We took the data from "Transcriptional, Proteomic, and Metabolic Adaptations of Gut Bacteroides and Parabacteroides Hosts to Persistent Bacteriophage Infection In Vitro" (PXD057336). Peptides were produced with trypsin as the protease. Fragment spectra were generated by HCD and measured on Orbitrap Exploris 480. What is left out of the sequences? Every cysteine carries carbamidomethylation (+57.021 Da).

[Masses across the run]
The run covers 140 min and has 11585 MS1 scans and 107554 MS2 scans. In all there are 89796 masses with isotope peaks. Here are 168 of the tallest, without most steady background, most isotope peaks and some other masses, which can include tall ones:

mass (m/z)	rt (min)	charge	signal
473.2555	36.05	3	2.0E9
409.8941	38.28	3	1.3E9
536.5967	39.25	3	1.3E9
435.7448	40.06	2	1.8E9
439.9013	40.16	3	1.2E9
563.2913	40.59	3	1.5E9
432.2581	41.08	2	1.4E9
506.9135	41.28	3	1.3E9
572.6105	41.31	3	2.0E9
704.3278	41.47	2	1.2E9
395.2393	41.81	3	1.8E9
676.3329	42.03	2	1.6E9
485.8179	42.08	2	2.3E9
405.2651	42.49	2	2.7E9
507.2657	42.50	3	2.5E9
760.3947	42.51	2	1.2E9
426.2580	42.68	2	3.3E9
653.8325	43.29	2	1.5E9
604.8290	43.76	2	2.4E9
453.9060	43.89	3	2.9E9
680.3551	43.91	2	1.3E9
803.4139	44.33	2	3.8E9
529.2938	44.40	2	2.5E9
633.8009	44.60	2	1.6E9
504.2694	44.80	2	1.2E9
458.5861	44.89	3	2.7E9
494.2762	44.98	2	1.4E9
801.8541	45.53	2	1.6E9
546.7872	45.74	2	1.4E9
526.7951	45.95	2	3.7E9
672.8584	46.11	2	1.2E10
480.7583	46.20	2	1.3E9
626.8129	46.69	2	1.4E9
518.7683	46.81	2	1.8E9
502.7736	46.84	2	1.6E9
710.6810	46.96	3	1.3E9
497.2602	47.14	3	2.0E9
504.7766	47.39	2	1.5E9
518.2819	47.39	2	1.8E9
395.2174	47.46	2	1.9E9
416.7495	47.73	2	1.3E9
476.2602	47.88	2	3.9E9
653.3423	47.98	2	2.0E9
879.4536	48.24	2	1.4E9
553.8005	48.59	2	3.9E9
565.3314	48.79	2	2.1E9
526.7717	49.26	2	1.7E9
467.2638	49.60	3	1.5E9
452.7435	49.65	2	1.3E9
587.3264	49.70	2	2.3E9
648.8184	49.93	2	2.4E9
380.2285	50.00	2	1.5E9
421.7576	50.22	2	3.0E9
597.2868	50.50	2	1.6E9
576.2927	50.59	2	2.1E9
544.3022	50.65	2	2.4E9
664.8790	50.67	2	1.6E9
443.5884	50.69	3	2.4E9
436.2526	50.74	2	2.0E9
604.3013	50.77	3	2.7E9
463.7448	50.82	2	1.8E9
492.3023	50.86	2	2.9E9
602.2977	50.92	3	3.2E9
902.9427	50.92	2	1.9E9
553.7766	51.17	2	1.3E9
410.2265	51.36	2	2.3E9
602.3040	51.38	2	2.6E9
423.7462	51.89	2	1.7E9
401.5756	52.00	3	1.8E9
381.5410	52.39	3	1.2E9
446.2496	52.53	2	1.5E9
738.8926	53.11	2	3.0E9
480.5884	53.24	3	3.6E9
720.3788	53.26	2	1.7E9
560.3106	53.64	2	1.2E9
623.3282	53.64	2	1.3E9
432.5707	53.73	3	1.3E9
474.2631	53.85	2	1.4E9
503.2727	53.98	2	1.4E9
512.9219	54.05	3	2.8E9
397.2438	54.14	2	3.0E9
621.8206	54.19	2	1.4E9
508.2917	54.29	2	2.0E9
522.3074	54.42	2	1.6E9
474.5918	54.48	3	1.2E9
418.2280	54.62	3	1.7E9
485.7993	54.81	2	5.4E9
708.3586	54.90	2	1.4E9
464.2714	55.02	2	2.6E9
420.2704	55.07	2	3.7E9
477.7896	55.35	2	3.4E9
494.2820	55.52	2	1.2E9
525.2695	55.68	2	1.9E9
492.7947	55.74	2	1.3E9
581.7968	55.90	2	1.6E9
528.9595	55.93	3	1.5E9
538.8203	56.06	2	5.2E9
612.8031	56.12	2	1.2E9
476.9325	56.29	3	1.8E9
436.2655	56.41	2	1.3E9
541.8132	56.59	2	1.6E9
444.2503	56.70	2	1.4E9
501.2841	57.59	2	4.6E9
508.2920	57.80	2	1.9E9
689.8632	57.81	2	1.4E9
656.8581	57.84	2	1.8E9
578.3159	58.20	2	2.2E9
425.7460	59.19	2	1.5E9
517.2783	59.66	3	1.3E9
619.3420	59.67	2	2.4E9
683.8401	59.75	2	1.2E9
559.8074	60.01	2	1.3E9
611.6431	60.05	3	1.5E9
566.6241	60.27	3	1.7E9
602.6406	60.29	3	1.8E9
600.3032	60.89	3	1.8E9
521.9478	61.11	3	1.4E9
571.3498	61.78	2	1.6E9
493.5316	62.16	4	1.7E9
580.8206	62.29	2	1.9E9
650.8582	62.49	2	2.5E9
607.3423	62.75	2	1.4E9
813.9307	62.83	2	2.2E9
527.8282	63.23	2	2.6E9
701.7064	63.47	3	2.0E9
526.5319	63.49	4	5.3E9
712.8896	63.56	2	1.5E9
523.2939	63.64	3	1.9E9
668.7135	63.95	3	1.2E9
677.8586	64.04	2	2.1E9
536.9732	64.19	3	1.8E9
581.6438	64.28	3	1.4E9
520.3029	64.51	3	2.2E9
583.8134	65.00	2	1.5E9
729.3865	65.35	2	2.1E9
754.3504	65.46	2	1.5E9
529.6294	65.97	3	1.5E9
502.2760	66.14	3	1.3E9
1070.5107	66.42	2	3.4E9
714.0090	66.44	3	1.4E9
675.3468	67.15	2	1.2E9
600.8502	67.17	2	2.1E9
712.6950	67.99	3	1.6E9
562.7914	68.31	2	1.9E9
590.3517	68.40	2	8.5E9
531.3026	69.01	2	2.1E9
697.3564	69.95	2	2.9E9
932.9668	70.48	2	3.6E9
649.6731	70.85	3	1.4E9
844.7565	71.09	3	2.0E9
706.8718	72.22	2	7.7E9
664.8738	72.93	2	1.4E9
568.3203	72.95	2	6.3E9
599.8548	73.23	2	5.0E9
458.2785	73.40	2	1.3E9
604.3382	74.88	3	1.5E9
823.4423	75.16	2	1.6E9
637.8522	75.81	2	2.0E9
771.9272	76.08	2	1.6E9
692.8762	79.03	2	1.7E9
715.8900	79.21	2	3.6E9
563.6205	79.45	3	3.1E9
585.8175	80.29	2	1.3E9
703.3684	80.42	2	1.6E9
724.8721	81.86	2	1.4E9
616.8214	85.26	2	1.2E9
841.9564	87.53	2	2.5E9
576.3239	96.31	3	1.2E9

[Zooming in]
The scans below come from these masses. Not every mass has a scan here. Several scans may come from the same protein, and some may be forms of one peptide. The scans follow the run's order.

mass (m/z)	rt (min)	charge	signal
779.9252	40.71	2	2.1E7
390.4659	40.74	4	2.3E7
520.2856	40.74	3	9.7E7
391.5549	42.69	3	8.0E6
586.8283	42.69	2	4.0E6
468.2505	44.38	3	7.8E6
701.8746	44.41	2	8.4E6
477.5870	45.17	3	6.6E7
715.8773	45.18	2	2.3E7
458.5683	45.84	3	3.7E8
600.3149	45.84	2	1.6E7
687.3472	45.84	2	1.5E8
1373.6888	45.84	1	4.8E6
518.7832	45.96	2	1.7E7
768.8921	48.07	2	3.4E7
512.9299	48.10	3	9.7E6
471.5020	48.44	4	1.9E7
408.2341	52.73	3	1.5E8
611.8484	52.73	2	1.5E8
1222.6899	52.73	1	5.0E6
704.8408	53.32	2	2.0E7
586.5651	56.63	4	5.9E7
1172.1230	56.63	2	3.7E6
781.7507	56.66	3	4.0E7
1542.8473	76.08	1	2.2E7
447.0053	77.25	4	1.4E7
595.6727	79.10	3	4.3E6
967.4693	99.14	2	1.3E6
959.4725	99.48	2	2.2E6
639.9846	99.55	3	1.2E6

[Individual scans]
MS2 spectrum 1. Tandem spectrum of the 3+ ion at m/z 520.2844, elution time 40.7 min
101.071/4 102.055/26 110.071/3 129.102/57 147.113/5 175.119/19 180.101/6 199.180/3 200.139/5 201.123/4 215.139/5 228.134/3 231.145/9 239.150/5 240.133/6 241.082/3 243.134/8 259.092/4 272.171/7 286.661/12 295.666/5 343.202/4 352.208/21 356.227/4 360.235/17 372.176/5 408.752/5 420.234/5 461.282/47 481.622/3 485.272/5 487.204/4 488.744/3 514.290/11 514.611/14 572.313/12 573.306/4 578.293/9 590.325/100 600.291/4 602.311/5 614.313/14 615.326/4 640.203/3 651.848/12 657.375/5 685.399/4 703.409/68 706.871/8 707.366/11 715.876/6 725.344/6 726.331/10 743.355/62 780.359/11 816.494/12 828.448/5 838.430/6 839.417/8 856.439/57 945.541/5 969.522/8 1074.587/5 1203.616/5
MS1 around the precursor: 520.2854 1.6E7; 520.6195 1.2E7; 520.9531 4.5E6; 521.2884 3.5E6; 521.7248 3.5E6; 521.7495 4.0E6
Match: KQVEEEIIETGKR (confident, 99%)
From: Ribonuclease Y (rny, A0A139KXS6, Bacteroides intestinalis)
Peak assignments: 101.071 [imm. Q]; 102.055 [imm. E]; 175.119 [y1]; 200.139 [int. QV-CO]; 215.139 [int. EI-CO]; 228.134 [int. QV]; 231.145 [y4^2+]; 239.150 [b2-H2O]; 240.133 [b2-NH3]; 241.082 [int. EE-H2O]; 243.134 [int. EI]; 259.092 [int. EE]; 286.661 [y5-H2O^2+]; 295.666 [y5^2+]; 352.208 [y6^2+]; 356.227 [b3]; 360.235 [y3]; 372.176 [int. EEI]; 408.752 [y7^2+]; 461.282 [y4]; 485.272 [b4]; 487.204 [int. VEEE]; 514.611 [prec-NH3^3+]; 572.313 [y5-H2O]; 590.325 [y5]; 602.311 [y10^2+]; 614.313 [b5]; 651.848 [y11^2+]; 685.399 [y6-H2O]; 703.409 [y6]; 706.871 [y12-H2O^2+]; 707.366 [y12-NH3^2+]; 715.876 [y12^2+]; 725.344 [b6-H2O]; 726.331 [b6-NH3]; 743.355 [b6]; 816.494 [y7]; 828.448 [a7]; 838.430 [b7-H2O]; 839.417 [b7-NH3]; 856.439 [b7]; 945.541 [y8]; 969.522 [b8]; 1074.587 [y9]; 1203.616 [y10]

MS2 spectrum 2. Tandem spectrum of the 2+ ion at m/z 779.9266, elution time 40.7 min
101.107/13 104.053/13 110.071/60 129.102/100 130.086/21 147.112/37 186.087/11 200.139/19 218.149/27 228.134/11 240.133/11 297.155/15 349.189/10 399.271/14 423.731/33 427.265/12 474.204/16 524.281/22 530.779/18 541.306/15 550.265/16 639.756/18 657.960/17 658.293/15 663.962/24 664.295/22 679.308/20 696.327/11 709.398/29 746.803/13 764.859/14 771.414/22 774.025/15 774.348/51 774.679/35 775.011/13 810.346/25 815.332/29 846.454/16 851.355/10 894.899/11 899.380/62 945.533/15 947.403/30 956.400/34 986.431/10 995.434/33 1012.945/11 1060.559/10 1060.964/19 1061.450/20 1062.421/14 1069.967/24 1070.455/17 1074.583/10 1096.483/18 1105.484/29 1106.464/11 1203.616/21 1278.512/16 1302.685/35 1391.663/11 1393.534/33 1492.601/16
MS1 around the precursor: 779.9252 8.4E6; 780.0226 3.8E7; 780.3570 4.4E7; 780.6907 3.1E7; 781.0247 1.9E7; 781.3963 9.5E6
The same neutral mass as scan 1, in a different charge state and at about the same time. Shared peaks include scan 1's y8, y9 and y10.
Match: KQVEEEIIETGKR (fairly confident, 90%)
From: Ribonuclease Y (rny, A0A139KXS6, Bacteroides intestinalis)
Peak assignments: 101.107 [a1]; 240.133 [b2-NH3]; 771.414 [prec-NH3^2+]; 945.533 [y8]; 1074.583 [y9]; 1203.616 [y10]; 1302.685 [y11]
Another precursor seems to contribute: KANINPAHVDSEDHMESNMAK (3+), giving 147.112 [y1]; 200.139 [b2]; 218.149 [y2]; 349.189 [y3]; 427.265 [b4]; 541.306 [b5]; 550.265 [y5]; 679.308 [y6]; 709.398 [b7]; 810.346 [y7]; 846.454 [b8]; 947.403 [y8]; 1060.559 [b10]; 1278.512 [y11]; 1391.663 [b13]; 1393.534 [y12]; 1492.601 [y13]

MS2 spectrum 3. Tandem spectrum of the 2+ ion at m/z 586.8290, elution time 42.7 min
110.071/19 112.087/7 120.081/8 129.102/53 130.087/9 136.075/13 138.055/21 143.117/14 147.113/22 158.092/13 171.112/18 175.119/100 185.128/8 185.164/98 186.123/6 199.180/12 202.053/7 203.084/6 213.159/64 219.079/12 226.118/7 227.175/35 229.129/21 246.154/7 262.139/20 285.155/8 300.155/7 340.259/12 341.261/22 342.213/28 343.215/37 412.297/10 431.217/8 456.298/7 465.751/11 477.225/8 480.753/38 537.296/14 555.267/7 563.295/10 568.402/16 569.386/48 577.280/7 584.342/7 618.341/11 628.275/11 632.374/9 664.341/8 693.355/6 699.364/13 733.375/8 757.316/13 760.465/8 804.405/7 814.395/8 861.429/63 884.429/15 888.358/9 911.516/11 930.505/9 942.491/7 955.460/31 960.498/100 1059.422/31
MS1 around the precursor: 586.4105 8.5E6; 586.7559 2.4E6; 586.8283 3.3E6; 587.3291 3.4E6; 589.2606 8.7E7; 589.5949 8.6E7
Match: VIVGADKIDDK (confident, 99%)
From: Ribonuclease Y (rny, A0A139KXS6, Bacteroides intestinalis)
Peak assignments: 129.102 [y1-H2O]; 130.087 [y1-NH3]; 147.113 [y1]; 185.164 [a2]; 213.159 [b2]; 262.139 [y2]; 342.213 [b7^2+]; 431.217 [y8^2+]; 480.753 [y9^2+]; 537.296 [y10^2+]; 618.341 [y5]; 733.375 [y6]; 804.405 [y7]; 861.429 [y8]; 911.516 [b9]; 942.491 [y9-H2O]; 960.498 [y9]
Another precursor seems to contribute: IGNMECAYSK (2+), giving 171.112 [b2]; 285.155 [b3]; 628.275 [y5]; 757.316 [y6]; 888.358 [y7]; 1059.422 [y9]

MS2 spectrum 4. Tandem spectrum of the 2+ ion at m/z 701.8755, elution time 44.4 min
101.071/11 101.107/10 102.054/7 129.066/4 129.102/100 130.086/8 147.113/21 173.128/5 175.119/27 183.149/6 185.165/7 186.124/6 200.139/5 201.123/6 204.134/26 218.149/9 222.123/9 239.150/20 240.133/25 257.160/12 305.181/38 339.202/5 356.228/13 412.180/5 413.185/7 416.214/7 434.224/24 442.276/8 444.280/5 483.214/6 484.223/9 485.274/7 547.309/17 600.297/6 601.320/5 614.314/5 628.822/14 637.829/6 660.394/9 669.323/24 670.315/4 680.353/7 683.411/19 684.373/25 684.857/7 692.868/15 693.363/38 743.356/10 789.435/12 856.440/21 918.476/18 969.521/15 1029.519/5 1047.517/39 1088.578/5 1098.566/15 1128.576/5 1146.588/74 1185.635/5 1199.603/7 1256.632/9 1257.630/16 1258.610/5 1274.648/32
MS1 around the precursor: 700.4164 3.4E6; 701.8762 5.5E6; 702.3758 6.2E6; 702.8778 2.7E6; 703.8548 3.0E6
Compared with scan 1, the neutral mass is about 156.09 Da lighter. Recurring here: scan 1's b3, b4, b5, b6, b7 and b8. Shifted by that mass: scan 1's y3 to 204.134 (y2 here), y4 to 305.181 (y3 here), y5 to 434.224 (y4 here), y6 to 547.309 (y5 here), y7 to 660.394 (y6 here).
Match: KQVEEEIIETGK (confident, 99%)
From: Ribonuclease Y (rny, A0A139KXS6, Bacteroides intestinalis)
Peak assignments: 101.071 [imm. Q]; 101.107 [a1]; 102.054 [imm. E]; 129.102 [y1-H2O]; 130.086 [y1-NH3]; 147.113 [y1]; 186.124 [y2-H2O]; 204.134 [y2]; 239.150 [b2-H2O]; 240.133 [b2-NH3]; 257.160 [b2]; 305.181 [y3]; 339.202 [b3-NH3]; 356.228 [b3]; 416.214 [y4-H2O]; 434.224 [y4]; 485.274 [b4]; 547.309 [y5]; 614.314 [b5]; 628.822 [b11^2+]; 637.829 [y11^2+]; 660.394 [y6]; 692.868 [prec-H2O^2+]; 693.363 [prec-NH3^2+]; 743.356 [b6]; 789.435 [y7]; 856.440 [b7]; 918.476 [y8]; 969.521 [b8]; 1047.517 [y9]; 1098.566 [b9]; 1128.576 [y10-H2O]; 1146.588 [y10]; 1199.603 [b10]; 1256.632 [b11]; 1257.630 [y11-NH3]; 1274.648 [y11]

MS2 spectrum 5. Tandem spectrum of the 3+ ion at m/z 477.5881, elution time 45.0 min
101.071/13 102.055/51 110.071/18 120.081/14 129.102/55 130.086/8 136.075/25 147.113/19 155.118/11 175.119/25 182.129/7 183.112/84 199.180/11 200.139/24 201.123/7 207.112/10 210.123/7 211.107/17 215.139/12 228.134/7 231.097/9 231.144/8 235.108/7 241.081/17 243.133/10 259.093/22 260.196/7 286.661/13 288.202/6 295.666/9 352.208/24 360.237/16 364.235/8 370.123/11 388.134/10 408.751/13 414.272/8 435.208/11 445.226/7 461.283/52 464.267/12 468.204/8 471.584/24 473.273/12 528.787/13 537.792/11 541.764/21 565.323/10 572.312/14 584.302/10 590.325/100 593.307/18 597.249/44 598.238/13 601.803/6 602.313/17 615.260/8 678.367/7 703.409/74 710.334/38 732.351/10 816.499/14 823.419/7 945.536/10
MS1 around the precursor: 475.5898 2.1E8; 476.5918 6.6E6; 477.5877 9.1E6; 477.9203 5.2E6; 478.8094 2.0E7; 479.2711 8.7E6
Relative to scan 1, the neutral mass is about 128.09 Da lighter. Shared peaks include that scan's y5, y5^2+, y6, y6^2+, y7, y7^2+, y8 and y10^2+. Shifted by that mass: scan 1's b3 to 228.134 (b2 here), b6 to 615.260 (b5 here).
Match: QVEEEIIETGKR (confident, 99%)
From: Ribonuclease Y (rny, A0A139KXS6, Bacteroides intestinalis)
Peak assignments: 101.071 [a1]; 102.055 [imm. E]; 175.119 [y1]; 200.139 [a2]; 210.123 [b2-H2O]; 211.107 [b2-NH3]; 215.139 [int. EI-CO]; 228.134 [b2]; 231.097 [int. ET]; 231.144 [y4^2+]; 241.081 [int. EE-H2O]; 243.133 [int. EI]; 259.093 [int. EE]; 286.661 [y5-H2O^2+]; 295.666 [y5^2+]; 352.208 [y6^2+]; 360.237 [y3]; 370.123 [int. EEE-H2O]; 388.134 [int. EEE]; 408.751 [y7^2+]; 461.283 [y4]; 464.267 [y8-H2O^2+]; 468.204 [b4-H2O]; 471.584 [prec-H2O^3+]; 473.273 [y8^2+]; 528.787 [y9-H2O^2+]; 537.792 [y9^2+]; 572.312 [y5-H2O]; 590.325 [y5]; 593.307 [y10-H2O^2+]; 597.249 [b5-H2O]; 598.238 [b5-NH3]; 602.313 [y10^2+]; 615.260 [b5]; 703.409 [y6]; 710.334 [b6-H2O]; 816.499 [y7]; 823.419 [b7-H2O]; 945.536 [y8]

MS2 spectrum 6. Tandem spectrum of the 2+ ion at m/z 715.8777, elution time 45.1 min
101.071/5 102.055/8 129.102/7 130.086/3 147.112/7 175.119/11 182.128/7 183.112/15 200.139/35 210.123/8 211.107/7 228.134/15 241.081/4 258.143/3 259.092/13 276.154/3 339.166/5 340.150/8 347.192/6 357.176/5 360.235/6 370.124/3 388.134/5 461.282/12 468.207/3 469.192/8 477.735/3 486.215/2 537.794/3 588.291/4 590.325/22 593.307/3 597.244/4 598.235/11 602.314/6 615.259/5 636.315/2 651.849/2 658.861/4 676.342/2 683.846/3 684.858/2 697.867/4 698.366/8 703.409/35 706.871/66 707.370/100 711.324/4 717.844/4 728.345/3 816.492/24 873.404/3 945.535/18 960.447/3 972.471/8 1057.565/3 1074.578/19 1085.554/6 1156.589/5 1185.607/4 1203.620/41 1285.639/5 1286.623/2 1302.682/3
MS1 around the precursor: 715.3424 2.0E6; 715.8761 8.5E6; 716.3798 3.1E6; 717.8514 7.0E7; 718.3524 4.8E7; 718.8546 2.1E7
The same neutral mass as scan 5, at another charge and at about the same time. Recurring here: that scan's y3, y4, y5, y6, y7, y8, y9^2+ and y10^2+.
Match: QVEEEIIETGKR (confident, 99%)
From: Ribonuclease Y (rny, A0A139KXS6, Bacteroides intestinalis)
Peak assignments: 101.071 [a1]; 102.055 [imm. E]; 175.119 [y1]; 200.139 [a2]; 210.123 [b2-H2O]; 211.107 [b2-NH3]; 228.134 [b2]; 241.081 [int. EE-H2O]; 259.092 [int. EE]; 339.166 [b3-H2O]; 340.150 [b3-NH3]; 357.176 [b3]; 360.235 [y3]; 370.124 [int. EEE-H2O]; 388.134 [int. EEE]; 461.282 [y4]; 468.207 [b4-H2O]; 469.192 [b4-NH3]; 486.215 [b4]; 537.794 [y9^2+]; 590.325 [y5]; 593.307 [y10-H2O^2+]; 598.235 [b5-NH3]; 602.314 [y10^2+]; 615.259 [b5]; 651.849 [y11^2+]; 703.409 [y6]; 706.871 [prec-H2O^2+]; 707.370 [prec-NH3^2+]; 711.324 [b6-NH3]; 728.345 [b6]; 816.492 [y7]; 945.535 [y8]; 1074.578 [y9]; 1185.607 [y10-H2O]; 1203.620 [y10]; 1302.682 [y11]

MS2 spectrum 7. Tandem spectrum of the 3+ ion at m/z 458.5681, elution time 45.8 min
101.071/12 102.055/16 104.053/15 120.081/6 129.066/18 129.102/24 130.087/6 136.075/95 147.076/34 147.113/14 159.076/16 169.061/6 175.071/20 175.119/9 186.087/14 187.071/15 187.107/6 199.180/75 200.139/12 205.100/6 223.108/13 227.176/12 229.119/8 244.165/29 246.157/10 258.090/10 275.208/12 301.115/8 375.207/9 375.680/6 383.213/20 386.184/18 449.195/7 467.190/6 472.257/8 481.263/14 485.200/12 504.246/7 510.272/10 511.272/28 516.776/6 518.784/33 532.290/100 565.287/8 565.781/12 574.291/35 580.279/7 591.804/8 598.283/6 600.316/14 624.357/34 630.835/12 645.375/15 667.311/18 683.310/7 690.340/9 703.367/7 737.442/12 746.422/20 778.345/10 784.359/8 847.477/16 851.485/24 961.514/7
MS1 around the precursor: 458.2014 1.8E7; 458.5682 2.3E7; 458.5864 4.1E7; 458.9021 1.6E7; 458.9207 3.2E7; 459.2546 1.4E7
Match: SSYGQNLLQHAR (confident, 99%)
From: Ribonuclease Y (rny, A0A139KXS6, Bacteroides intestinalis)
Peak assignments: 101.071 [imm. Q]; 136.075 [imm. Y]; 147.076 [a2]; 175.071 [b2]; 175.119 [y1]; 246.157 [y2]; 383.213 [y3]; 510.272 [y9-NH3^2+]; 511.272 [y4]; 518.784 [y9^2+]; 591.804 [y10-NH3^2+]; 600.316 [y10^2+]; 624.357 [y5]; 737.442 [y6]; 851.485 [y7]
Another precursor seems to contribute: LIDANTTIPCKK (3+), giving 147.113 [y1]; 227.176 [b2]; 275.208 [y2]; 532.290 [y4]; 645.375 [y5]; 746.422 [y6]; 961.514 [y8]

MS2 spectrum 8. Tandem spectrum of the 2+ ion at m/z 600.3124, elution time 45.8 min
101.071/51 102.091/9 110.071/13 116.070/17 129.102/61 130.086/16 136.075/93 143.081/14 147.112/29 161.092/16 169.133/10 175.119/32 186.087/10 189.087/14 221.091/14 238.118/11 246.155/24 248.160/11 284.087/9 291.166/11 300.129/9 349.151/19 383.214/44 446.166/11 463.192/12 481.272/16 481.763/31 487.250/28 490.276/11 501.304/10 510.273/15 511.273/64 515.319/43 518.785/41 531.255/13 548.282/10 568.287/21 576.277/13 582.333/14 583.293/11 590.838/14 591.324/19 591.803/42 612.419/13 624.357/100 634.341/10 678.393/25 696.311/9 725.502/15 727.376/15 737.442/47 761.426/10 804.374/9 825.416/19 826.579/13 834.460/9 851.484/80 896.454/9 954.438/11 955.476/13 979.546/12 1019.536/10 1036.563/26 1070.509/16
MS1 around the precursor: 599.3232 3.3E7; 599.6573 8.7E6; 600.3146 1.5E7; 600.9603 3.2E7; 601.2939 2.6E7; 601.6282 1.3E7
Against scan 7, this peptide measures about 174.07 Da lighter. The two peak together, so the shorter may have broken off the longer in the ion source. The peaks in common include that scan's y1, y2, y3, y4, y5, y6, y7 and y9^2+.
Match: YGQNLLQHAR (fairly confident, 90%)
From: Ribonuclease Y (rny, A0A139KXS6, Bacteroides intestinalis)
Peak assignments: 101.071 [imm. Q]; 110.071 [imm. H]; 136.075 [imm. Y]; 175.119 [y1]; 186.087 [int. GQ]; 221.091 [b2]; 246.155 [y2]; 300.129 [int. GQN]; 349.151 [b3]; 383.214 [y3]; 446.166 [b4-NH3]; 463.192 [b4]; 481.763 [y8-NH3^2+]; 490.276 [y8^2+]; 510.273 [y9-NH3^2+]; 511.273 [y4]; 518.785 [y9^2+]; 548.282 [a5]; 576.277 [b5]; 591.803 [prec-NH3^2+]; 624.357 [y5]; 737.442 [y6]; 834.460 [y7-NH3]; 851.484 [y7]; 979.546 [y8]; 1019.536 [y9-NH3]; 1036.563 [y9]

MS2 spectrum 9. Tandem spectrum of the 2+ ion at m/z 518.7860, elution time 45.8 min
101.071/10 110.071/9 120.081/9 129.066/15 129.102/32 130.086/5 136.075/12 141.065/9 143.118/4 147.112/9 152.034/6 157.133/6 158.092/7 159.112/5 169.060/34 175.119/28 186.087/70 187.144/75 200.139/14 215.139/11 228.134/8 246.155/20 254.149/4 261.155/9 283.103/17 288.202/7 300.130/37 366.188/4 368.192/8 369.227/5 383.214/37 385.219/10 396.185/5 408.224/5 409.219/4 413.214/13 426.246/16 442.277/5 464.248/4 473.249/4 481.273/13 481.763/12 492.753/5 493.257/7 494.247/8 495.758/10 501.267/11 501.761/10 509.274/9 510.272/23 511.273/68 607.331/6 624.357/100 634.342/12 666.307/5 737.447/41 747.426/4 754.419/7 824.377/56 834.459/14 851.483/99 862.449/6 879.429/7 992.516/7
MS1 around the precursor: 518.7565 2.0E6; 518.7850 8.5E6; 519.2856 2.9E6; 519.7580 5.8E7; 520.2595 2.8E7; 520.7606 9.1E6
Relative to scan 8, this peptide measures about 163.05 Da lighter. The peaks in common include that scan's y1, y2, y3, y4, y5, y6 and y7. Shifted by that mass: that scan's b5 to 413.214 (b4 here).
Match: GQNLLQHAR (confident, 99%)
From: Ribonuclease Y (rny, A0A139KXS6, Bacteroides intestinalis)
Peak assignments: 101.071 [imm. Q]; 110.071 [imm. H]; 158.092 [a2]; 169.060 [b2-NH3]; 175.119 [y1]; 186.087 [b2]; 200.139 [int. NL-CO]; 228.134 [int. NL]; 246.155 [y2]; 283.103 [b3-NH3]; 300.130 [b3]; 366.188 [y3-NH3]; 369.227 [y6^2+]; 383.214 [y3]; 385.219 [a4]; 396.185 [b4-NH3]; 413.214 [b4]; 426.246 [y7^2+]; 481.763 [y8-NH3^2+]; 494.247 [y4-NH3]; 509.274 [b5-NH3]; 510.272 [prec-NH3^2+]; 511.273 [y4]; 607.331 [y5-NH3]; 624.357 [y5]; 737.447 [y6]; 834.459 [y7-NH3]; 851.483 [y7]; 862.449 [b8]

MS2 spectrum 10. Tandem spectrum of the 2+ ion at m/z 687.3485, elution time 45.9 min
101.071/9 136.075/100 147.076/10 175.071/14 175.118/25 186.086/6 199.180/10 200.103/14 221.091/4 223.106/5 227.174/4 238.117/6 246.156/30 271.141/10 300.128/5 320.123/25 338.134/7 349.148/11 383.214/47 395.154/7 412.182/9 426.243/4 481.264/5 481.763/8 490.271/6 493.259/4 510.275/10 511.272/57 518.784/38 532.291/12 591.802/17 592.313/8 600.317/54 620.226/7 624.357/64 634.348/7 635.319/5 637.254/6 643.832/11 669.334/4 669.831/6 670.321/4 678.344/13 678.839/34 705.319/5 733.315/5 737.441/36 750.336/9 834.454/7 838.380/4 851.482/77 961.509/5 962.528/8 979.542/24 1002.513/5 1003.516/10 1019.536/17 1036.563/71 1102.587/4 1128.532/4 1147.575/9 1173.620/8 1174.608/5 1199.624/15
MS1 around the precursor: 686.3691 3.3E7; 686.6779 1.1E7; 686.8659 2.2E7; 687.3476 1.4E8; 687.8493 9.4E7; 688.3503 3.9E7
Same neutral mass as scan 7, at another charge and at about the same time. The peaks in common include that scan's y2, y3, y4, y5, y6, y7, y9^2+ and y10^2+.
Match: SSYGQNLLQHAR (confident, 99%)
From: Ribonuclease Y (rny, A0A139KXS6, Bacteroides intestinalis)
Peak assignments: 101.071 [imm. Q]; 136.075 [imm. Y]; 147.076 [a2]; 175.071 [b2]; 175.118 [y1]; 186.086 [int. GQ]; 199.180 [int. LL-CO]; 221.091 [int. YG]; 227.174 [int. LL]; 246.156 [y2]; 300.128 [int. GQN]; 320.123 [b3-H2O]; 338.134 [b3]; 349.148 [int. YGQ]; 383.214 [y3]; 395.154 [b4]; 426.243 [y7^2+]; 481.763 [y8-NH3^2+]; 490.271 [y8^2+]; 493.259 [y4-H2O]; 510.275 [y9-NH3^2+]; 511.272 [y4]; 518.784 [y9^2+]; 591.802 [y10-NH3^2+]; 600.317 [y10^2+]; 620.226 [b6-NH3]; 624.357 [y5]; 635.319 [y11-NH3^2+]; 637.254 [b6]; 643.832 [y11^2+]; 678.344 [prec-H2O^2+]; 678.839 [prec-NH3^2+]; 733.315 [b7-NH3]; 737.441 [y6]; 750.336 [b7]; 834.454 [y7-NH3]; 851.482 [y7]; 979.542 [y8]; 1019.536 [y9-NH3]; 1036.563 [y9]; 1128.532 [b10]; 1199.624 [y10]

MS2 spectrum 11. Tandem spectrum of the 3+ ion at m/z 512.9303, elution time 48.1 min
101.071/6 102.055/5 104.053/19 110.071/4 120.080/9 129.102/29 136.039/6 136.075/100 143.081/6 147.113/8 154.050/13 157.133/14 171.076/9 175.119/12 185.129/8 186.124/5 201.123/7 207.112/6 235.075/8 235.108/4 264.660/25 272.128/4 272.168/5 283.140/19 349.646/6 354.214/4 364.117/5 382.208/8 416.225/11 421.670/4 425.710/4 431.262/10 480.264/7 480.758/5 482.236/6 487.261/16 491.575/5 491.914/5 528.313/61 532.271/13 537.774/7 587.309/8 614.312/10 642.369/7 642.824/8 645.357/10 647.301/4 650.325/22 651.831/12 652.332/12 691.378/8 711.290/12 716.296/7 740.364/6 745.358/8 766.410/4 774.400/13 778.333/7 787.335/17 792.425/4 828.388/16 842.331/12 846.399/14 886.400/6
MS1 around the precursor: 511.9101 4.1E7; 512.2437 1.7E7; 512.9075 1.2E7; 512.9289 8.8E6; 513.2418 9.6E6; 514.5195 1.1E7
Match: KIQDEMTYPGQVK (confident, 99%)
From: Ribonuclease Y (rny, A0A139KXS6, Bacteroides intestinalis)
Peak assignments: 101.071 [imm. Q]; 102.055 [imm. E]; 104.053 [imm. M]; 129.102 [y1-H2O]; 136.075 [imm. Y]; 147.113 [y1]; 264.660 [y5^2+]; 283.140 [int. PGQ]; 382.208 [int. PGQV]; 431.262 [y4]; 528.313 [y5]; 614.312 [b5]; 691.378 [y6]; 745.358 [b6]; 792.425 [y7]; 828.388 [b7-H2O]; 846.399 [b7]
Another precursor seems to contribute: HFDGTTGAVYASPGR (3+), giving 175.119 [y1]; 416.225 [y4]; 487.261 [y5]; 650.325 [y6]; 716.296 [b7]; 787.335 [b8]; 886.400 [b9]

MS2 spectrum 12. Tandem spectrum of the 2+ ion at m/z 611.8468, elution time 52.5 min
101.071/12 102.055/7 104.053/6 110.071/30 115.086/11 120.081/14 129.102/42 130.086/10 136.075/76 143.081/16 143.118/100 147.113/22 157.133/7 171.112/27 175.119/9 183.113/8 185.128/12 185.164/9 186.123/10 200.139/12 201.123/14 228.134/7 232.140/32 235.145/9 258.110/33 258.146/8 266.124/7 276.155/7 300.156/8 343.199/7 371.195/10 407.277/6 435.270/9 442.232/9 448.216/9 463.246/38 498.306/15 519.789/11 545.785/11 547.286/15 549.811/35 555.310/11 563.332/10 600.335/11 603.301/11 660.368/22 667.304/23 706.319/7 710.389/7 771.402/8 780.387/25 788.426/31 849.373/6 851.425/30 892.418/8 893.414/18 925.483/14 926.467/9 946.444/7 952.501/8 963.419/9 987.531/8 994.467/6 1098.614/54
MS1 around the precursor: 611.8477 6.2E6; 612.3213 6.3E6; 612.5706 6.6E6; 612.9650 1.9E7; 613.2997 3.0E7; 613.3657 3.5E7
Match: LALHQLVTDGR (confident, 99%)
From: Ribonuclease Y (rny, A0A139KXS6, Bacteroides intestinalis)
Peak assignments: 101.071 [imm. Q]; 110.071 [imm. H]; 157.133 [a2]; 175.119 [y1]; 185.128 [b2]; 232.140 [y2]; 407.277 [a4]; 435.270 [b4]; 448.216 [y4]; 463.246 [y8^2+]; 519.789 [y9^2+]; 547.286 [y5]; 555.310 [y10^2+]; 563.332 [b5]; 660.368 [y6]; 771.402 [y7-NH3]; 788.426 [y7]; 925.483 [y8]

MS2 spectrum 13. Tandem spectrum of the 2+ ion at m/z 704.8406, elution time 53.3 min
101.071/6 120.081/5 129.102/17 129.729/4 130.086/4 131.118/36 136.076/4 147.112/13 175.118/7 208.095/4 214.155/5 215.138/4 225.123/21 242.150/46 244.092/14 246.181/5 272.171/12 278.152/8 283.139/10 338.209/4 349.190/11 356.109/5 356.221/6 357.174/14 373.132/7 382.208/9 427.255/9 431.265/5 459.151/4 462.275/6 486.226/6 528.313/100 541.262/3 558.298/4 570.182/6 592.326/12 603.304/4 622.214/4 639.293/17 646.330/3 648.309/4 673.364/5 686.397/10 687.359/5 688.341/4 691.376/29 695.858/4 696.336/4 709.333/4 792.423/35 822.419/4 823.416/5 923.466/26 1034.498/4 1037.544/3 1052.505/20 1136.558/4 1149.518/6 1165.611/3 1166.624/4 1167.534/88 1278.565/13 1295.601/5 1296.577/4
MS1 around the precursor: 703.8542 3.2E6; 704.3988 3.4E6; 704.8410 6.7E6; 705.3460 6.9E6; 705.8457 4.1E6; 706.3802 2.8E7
Compared with scan 11, this peptide measures about 128.10 Da lighter. The peaks in common include that scan's y1, y4, y5, y6 and y7.
Match: IQDEMTYPGQVK (confident, 99%)
From: Ribonuclease Y (rny, A0A139KXS6, Bacteroides intestinalis)
Peak assignments: 101.071 [imm. Q]; 129.102 [y1-H2O]; 130.086 [y1-NH3]; 136.076 [imm. Y]; 147.112 [y1]; 214.155 [a2]; 225.123 [b2-NH3]; 242.150 [b2]; 244.092 [int. QD]; 246.181 [y2]; 283.139 [int. PGQ]; 357.174 [b3]; 373.132 [int. QDE]; 382.208 [int. PGQV]; 431.265 [y4]; 528.313 [y5]; 639.293 [y11-H2O^2+]; 691.376 [y6]; 792.423 [y7]; 923.466 [y8]; 1034.498 [y9-H2O]; 1052.505 [y9]; 1149.518 [y10-H2O]; 1167.534 [y10]; 1278.565 [y11-NH3]; 1295.601 [y11]

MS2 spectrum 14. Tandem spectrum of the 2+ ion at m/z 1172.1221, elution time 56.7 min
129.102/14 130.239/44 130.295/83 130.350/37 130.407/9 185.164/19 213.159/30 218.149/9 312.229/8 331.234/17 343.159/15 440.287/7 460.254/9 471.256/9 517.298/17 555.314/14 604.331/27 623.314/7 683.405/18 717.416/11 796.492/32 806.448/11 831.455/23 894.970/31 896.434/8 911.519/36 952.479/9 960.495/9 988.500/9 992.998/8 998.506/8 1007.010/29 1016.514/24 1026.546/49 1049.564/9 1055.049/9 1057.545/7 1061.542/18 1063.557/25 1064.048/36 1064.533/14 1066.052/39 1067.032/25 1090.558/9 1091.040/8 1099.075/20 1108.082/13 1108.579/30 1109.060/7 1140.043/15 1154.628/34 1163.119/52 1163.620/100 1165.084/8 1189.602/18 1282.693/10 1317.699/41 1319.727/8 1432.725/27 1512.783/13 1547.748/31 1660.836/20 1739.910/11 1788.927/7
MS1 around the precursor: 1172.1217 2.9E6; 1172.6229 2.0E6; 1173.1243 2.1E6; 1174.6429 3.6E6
Compared with scan 3, the neutral mass is about 1170.59 Da heavier. The peaks in common include that scan's b2 and b9. Shifted by that mass, divided by the ion's charge: that scan's y1 to 1317.699 (y12 here), y2 to 1432.725 (y13 here), y5 to 1788.927 (y16 here), y8^2+ to 1016.514 (y19^2+ here), y9^2+ to 1066.052 (y20^2+ here).
Match: VIVGADKIDDKQTENLSGEIAK (confident, 99%)
From: Ribonuclease Y (rny, A0A139KXS6, Bacteroides intestinalis)
Peak assignments: 129.102 [y1-H2O]; 185.164 [a2]; 213.159 [b2]; 218.149 [y2]; 312.229 [b3]; 331.234 [y3]; 343.159 [int. VGAD]; 440.287 [b5]; 517.298 [y5]; 555.314 [b6]; 604.331 [y6]; 683.405 [b7]; 717.416 [y7]; 796.492 [b8]; 831.455 [y8]; 894.970 [y16^2+]; 911.519 [b9]; 952.479 [y17^2+]; 960.495 [y9]; 998.506 [b19-NH3^2+]; 1007.010 [b19^2+]; 1016.514 [y19^2+]; 1026.546 [b10]; 1055.049 [b20-NH3^2+]; 1057.545 [y20-NH3^2+]; 1061.542 [y10]; 1063.557 [b20^2+]; 1066.052 [y20^2+]; 1090.558 [b21-NH3^2+]; 1099.075 [b21^2+]; 1154.628 [b11]; 1163.119 [prec-H2O^2+]; 1163.620 [prec-NH3^2+]; 1189.602 [y11]; 1282.693 [b12]; 1317.699 [y12]; 1432.725 [y13]; 1512.783 [b14]; 1547.748 [y14]; 1660.836 [y15]; 1739.910 [b16]; 1788.927 [y16]

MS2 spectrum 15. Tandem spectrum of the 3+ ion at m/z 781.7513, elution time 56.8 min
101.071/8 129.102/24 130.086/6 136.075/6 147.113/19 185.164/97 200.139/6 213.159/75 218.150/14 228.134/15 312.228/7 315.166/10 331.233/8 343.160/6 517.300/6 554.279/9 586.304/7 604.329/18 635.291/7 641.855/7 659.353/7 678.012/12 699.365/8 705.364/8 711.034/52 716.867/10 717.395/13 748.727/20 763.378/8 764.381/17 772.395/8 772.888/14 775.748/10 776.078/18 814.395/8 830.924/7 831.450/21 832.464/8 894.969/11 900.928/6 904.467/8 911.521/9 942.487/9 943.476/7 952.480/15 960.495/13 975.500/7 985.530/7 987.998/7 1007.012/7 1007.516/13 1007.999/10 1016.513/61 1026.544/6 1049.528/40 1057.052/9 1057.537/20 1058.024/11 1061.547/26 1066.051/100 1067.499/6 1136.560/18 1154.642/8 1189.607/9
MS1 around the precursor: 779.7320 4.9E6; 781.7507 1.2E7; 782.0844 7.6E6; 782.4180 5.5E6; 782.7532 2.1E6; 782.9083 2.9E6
Same neutral mass as scan 14, in a different charge state and at about the same time. Recurring here: scan 14's y8, y9, y10, y11, y16^2+, y17^2+, y19^2+ and y20^2+.
Match: VIVGADKIDDKQTENLSGEIAK (confident, 99%)
From: Ribonuclease Y (rny, A0A139KXS6, Bacteroides intestinalis)
Peak assignments: 101.071 [imm. Q]; 129.102 [y1-H2O]; 130.086 [y1-NH3]; 147.113 [y1]; 185.164 [a2]; 200.139 [y2-H2O]; 213.159 [b2]; 218.150 [y2]; 312.228 [b3]; 331.233 [y3]; 343.160 [int. VGAD]; 517.300 [y5]; 586.304 [y11-H2O^2+]; 604.329 [y6]; 641.855 [b12^2+]; 659.353 [y12^2+]; 678.012 [y19^3+]; 711.034 [y20^3+]; 716.867 [y13^2+]; 748.727 [y21^3+]; 775.748 [prec-H2O^3+]; 776.078 [prec-NH3^3+]; 830.924 [y15^2+]; 831.450 [y8]; 894.969 [y16^2+]; 911.521 [b9]; 942.487 [b18^2+]; 943.476 [y9-NH3]; 952.480 [y17^2+]; 960.495 [y9]; 987.998 [y18^2+]; 1007.012 [b19^2+]; 1007.516 [b19^2+ isotope]; 1007.999 [y19-NH3^2+]; 1016.513 [y19^2+]; 1026.544 [b10]; 1057.537 [y20-NH3^2+]; 1061.547 [y10]; 1066.051 [y20^2+]; 1154.642 [b11]; 1189.607 [y11]
Another precursor seems to contribute: LNSLSPSATLAM(ox)SQK (2+), giving 228.134 [b2]; 315.166 [b3]; 699.365 [b7]; 1049.528 [y10]; 1136.560 [y11]

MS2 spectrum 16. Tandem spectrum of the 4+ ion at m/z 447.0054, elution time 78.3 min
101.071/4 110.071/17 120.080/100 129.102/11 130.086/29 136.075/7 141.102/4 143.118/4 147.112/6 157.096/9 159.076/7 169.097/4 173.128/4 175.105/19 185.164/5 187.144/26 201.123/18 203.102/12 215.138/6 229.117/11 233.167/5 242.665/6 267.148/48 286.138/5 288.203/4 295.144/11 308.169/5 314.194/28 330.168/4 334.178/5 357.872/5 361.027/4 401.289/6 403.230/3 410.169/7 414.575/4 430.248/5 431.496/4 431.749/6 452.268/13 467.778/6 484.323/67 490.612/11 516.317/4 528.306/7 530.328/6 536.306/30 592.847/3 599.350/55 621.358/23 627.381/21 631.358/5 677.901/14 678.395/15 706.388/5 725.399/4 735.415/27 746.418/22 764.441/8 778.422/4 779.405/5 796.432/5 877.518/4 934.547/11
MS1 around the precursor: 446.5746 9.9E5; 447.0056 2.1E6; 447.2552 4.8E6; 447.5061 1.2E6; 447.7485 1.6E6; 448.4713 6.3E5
Match: TTIDLGIHGLHPELIR (confident, 99%)
From: Ribonuclease Y (rny, A0A139KXS6, Bacteroides intestinalis)
Peak assignments: 110.071 [imm. H]; 175.105 [a2]; 203.102 [b2]; 286.138 [int. DLG]; 288.203 [y2]; 308.169 [int. GIH]; 314.194 [y5^2+]; 330.168 [int. TID]; 357.872 [y9^3+]; 401.289 [y3]; 414.575 [y11^3+]; 452.268 [y12^3+]; 467.778 [y8^2+]; 490.612 [y13^3+]; 528.306 [y14^3+]; 530.328 [y4]; 536.306 [y9^2+]; 592.847 [y10^2+]; 621.358 [y11^2+]; 627.381 [y5]; 677.901 [y12^2+]; 735.415 [y13^2+]; 764.441 [y6]; 877.518 [y7]; 934.547 [y8]

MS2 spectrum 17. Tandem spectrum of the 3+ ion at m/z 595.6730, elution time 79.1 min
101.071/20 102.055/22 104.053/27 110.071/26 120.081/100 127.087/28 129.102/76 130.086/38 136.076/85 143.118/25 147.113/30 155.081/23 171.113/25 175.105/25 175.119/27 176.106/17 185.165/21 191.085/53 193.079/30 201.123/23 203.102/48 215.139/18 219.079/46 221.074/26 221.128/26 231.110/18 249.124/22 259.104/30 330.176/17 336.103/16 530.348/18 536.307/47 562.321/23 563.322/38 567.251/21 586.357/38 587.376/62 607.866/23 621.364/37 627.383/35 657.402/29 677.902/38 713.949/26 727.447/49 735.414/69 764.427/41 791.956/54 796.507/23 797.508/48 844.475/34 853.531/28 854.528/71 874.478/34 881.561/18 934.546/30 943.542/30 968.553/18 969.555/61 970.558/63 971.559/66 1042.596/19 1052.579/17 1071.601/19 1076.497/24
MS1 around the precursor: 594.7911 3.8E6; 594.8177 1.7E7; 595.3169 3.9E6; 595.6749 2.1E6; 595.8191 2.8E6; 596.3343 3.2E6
The same neutral mass as scan 16, in a different charge state. Recurring here: scan 16's b2, y5, y8, y9^2+, y11^2+, y12^2+ and y13^2+.
Match: TTIDLGIHGLHPELIR (confident, 99%)
From: Ribonuclease Y (rny, A0A139KXS6, Bacteroides intestinalis)
Peak assignments: 102.055 [imm. E]; 110.071 [imm. H]; 175.105 [a2]; 175.119 [y1]; 203.102 [b2]; 536.307 [y9^2+]; 621.364 [y11^2+]; 627.383 [y5]; 677.902 [y12^2+]; 735.414 [y13^2+]; 791.956 [y14^2+]; 934.546 [y8]; 1071.601 [y9]

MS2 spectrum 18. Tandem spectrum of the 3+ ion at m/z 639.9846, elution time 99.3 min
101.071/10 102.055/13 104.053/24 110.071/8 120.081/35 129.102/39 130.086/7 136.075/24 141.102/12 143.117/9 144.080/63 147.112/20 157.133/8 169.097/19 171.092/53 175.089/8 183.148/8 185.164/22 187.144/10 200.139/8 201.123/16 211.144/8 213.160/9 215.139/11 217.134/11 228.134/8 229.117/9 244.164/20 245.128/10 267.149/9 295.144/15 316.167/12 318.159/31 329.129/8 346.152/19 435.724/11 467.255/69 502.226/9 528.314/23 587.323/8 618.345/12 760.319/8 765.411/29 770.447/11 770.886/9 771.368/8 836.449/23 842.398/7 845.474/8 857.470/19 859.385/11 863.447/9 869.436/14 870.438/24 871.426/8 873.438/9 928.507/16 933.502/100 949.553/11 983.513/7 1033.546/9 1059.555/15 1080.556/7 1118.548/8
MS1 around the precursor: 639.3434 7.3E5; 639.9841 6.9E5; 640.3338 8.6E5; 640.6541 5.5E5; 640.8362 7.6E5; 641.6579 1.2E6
Match: ETANLCAVMASELGLNPK (fairly confident, 90%)
From: Ribonuclease Y (rny, A0A139KXS6, Bacteroides intestinalis)
Peak assignments: 102.055 [a1]; 104.053 [imm. M]; 129.102 [y1-H2O]; 130.086 [y1-NH3]; 147.112 [y1]; 171.092 [y3-NH3^2+]; 244.164 [y2]; 528.314 [y5]; 760.319 [b7]; 770.447 [y7]; 857.470 [y8]; 859.385 [b8]; 928.507 [y9]; 1059.555 [y10]

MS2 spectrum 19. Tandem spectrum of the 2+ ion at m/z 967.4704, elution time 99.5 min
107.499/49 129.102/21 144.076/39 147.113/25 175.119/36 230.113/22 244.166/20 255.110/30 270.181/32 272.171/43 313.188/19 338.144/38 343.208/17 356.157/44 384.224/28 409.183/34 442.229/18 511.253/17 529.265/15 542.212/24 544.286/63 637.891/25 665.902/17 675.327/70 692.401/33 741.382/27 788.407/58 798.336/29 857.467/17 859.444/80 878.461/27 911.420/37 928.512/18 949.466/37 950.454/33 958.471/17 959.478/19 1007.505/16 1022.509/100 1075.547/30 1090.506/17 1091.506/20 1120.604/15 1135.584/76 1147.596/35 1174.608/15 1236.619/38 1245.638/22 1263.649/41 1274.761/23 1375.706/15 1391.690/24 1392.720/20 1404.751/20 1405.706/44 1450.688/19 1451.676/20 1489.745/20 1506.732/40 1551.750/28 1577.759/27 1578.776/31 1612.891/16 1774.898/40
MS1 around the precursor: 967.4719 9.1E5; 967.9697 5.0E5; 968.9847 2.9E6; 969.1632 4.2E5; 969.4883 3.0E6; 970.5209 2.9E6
Relative to scan 18, this peptide measures about 15.99 Da heavier. The peaks in common include scan 18's y1, y2, y8 and y9. Moved by the same mass: that scan's y10 to 1075.547.
Match: ETANLCAVM(ox)ASELGLNPK (fairly confident, 90%)
From: Ribonuclease Y (rny, A0A139KXS6, Bacteroides intestinalis)
Peak assignments: 129.102 [y1-H2O]; 147.113 [y1]; 244.166 [y2]; 511.253 [b5-H2O]; 529.265 [b5]; 857.467 [y8]; 928.512 [y9]; 958.471 [prec-H2O^2+]; 1075.547 [y10]; 1174.608 [y11]; 1245.638 [y12]; 1405.706 [y13]

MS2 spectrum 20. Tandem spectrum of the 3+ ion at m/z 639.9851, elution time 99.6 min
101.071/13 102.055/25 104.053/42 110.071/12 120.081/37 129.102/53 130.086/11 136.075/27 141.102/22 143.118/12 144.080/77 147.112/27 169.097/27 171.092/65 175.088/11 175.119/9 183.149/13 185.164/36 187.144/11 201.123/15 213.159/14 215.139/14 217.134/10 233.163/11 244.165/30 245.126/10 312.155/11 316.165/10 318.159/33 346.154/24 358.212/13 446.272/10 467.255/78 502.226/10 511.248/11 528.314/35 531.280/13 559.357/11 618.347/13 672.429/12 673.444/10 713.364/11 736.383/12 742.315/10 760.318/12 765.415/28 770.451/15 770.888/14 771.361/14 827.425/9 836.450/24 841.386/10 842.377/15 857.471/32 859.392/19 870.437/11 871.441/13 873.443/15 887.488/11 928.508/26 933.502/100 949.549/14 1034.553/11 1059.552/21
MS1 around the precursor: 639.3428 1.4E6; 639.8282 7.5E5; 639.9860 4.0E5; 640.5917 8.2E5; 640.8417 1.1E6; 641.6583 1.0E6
The same precursor as scan 18 and at about the same time. The peaks in common include scan 18's b8, y1, y2, y5, y7, y8, y9 and y10.
Match: ETANLCAVMASELGLNPK (confident, 99%)
From: Ribonuclease Y (rny, A0A139KXS6, Bacteroides intestinalis)
Peak assignments: 102.055 [a1]; 104.053 [imm. M]; 129.102 [y1-H2O]; 130.086 [y1-NH3]; 147.112 [y1]; 171.092 [y3-NH3^2+]; 244.165 [y2]; 358.212 [y3]; 511.248 [b5-H2O]; 528.314 [y5]; 742.315 [b7-H2O]; 760.318 [b7]; 770.451 [y7]; 841.386 [b8-H2O]; 842.377 [b8-NH3]; 857.471 [y8]; 859.392 [b8]; 928.508 [y9]; 1059.552 [y10]

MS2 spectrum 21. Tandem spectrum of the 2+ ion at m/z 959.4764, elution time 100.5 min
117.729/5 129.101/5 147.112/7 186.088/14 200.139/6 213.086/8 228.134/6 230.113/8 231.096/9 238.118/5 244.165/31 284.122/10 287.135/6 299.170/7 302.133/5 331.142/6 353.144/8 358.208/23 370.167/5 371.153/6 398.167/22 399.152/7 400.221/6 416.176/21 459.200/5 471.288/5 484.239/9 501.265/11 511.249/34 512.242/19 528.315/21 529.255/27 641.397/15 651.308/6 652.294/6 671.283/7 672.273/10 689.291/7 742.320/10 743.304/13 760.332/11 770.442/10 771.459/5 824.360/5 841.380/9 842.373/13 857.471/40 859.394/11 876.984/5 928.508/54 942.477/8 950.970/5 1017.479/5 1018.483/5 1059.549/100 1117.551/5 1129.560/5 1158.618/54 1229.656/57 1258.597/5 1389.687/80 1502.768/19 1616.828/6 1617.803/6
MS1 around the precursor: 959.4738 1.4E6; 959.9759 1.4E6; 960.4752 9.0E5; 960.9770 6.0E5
Same neutral mass as scan 20, in a different charge state. The peaks in common include scan 20's y1, y2, y3, y5, y7, y8, y9 and y10.
Match: ETANLCAVMASELGLNPK (confident, 99%)
From: Ribonuclease Y (rny, A0A139KXS6, Bacteroides intestinalis)
Peak assignments: 129.101 [y1-H2O]; 147.112 [y1]; 186.088 [int. AN]; 200.139 [int. NL-CO]; 213.086 [b2-H2O]; 228.134 [int. NL]; 231.096 [b2]; 244.165 [y2]; 284.122 [b3-H2O]; 287.135 [int. TAN]; 299.170 [int. ANL]; 302.133 [b3]; 331.142 [int. CAV]; 358.208 [y3]; 398.167 [b4-H2O]; 399.152 [b4-NH3]; 400.221 [int. TANL]; 416.176 [b4]; 459.200 [int. ANLC]; 471.288 [y4]; 511.249 [b5-H2O]; 528.315 [y5]; 641.397 [y6]; 671.283 [b6-H2O]; 689.291 [b6]; 742.320 [b7-H2O]; 743.304 [b7-NH3]; 760.332 [b7]; 770.442 [y7]; 841.380 [b8-H2O]; 842.373 [b8-NH3]; 857.471 [y8]; 859.394 [b8]; 928.508 [y9]; 1059.549 [y10]; 1158.618 [y11]; 1229.656 [y12]; 1389.687 [y13]; 1502.768 [y14]

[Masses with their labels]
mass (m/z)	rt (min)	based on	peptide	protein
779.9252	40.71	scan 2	KQVEEEIIETGKR	rny
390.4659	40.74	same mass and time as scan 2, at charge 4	KQVEEEIIETGKR	rny
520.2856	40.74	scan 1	KQVEEEIIETGKR	rny
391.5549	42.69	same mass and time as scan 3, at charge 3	VIVGADKIDDK	rny
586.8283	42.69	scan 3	VIVGADKIDDK	rny
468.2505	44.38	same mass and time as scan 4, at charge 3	KQVEEEIIETGK	rny
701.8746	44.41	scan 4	KQVEEEIIETGK	rny
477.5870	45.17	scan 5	QVEEEIIETGKR	rny
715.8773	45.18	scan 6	QVEEEIIETGKR	rny
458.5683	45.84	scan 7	SSYGQNLLQHAR	rny
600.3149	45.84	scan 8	YGQNLLQHAR	rny
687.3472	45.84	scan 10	SSYGQNLLQHAR	rny
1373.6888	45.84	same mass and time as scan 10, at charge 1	SSYGQNLLQHAR	rny
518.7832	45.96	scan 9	GQNLLQHAR	rny
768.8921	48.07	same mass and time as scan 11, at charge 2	KIQDEMTYPGQVK	rny
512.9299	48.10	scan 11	KIQDEMTYPGQVK	rny
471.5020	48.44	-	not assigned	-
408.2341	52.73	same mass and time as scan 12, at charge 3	LALHQLVTDGR	rny
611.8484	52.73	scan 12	LALHQLVTDGR	rny
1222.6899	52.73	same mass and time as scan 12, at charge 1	LALHQLVTDGR	rny
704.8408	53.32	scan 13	IQDEMTYPGQVK	rny
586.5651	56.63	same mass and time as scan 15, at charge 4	VIVGADKIDDKQTENLSGEIAK	rny
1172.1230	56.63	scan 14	VIVGADKIDDKQTENLSGEIAK	rny
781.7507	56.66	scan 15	VIVGADKIDDKQTENLSGEIAK	rny
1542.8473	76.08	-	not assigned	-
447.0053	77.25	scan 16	TTIDLGIHGLHPELIR	rny
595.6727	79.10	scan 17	TTIDLGIHGLHPELIR	rny
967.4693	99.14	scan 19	ETANLCAVM(ox)ASELGLNPK	rny
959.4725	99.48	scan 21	ETANLCAVMASELGLNPK	rny
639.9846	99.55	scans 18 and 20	ETANLCAVMASELGLNPK	rny

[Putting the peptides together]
- Scans 1, 2, 3, 4, 5, 6, 7, 8, 9, 10, 11, 12, 13, 14, 15, 16, 17, 18, 19, 20 and 21: 13 peptides of Ribonuclease Y (rny, A0A139KXS6, Bacteroides intestinalis). These scans cover residues 286-296, 311-339, 348-377 and 490-524 of its 538 residues.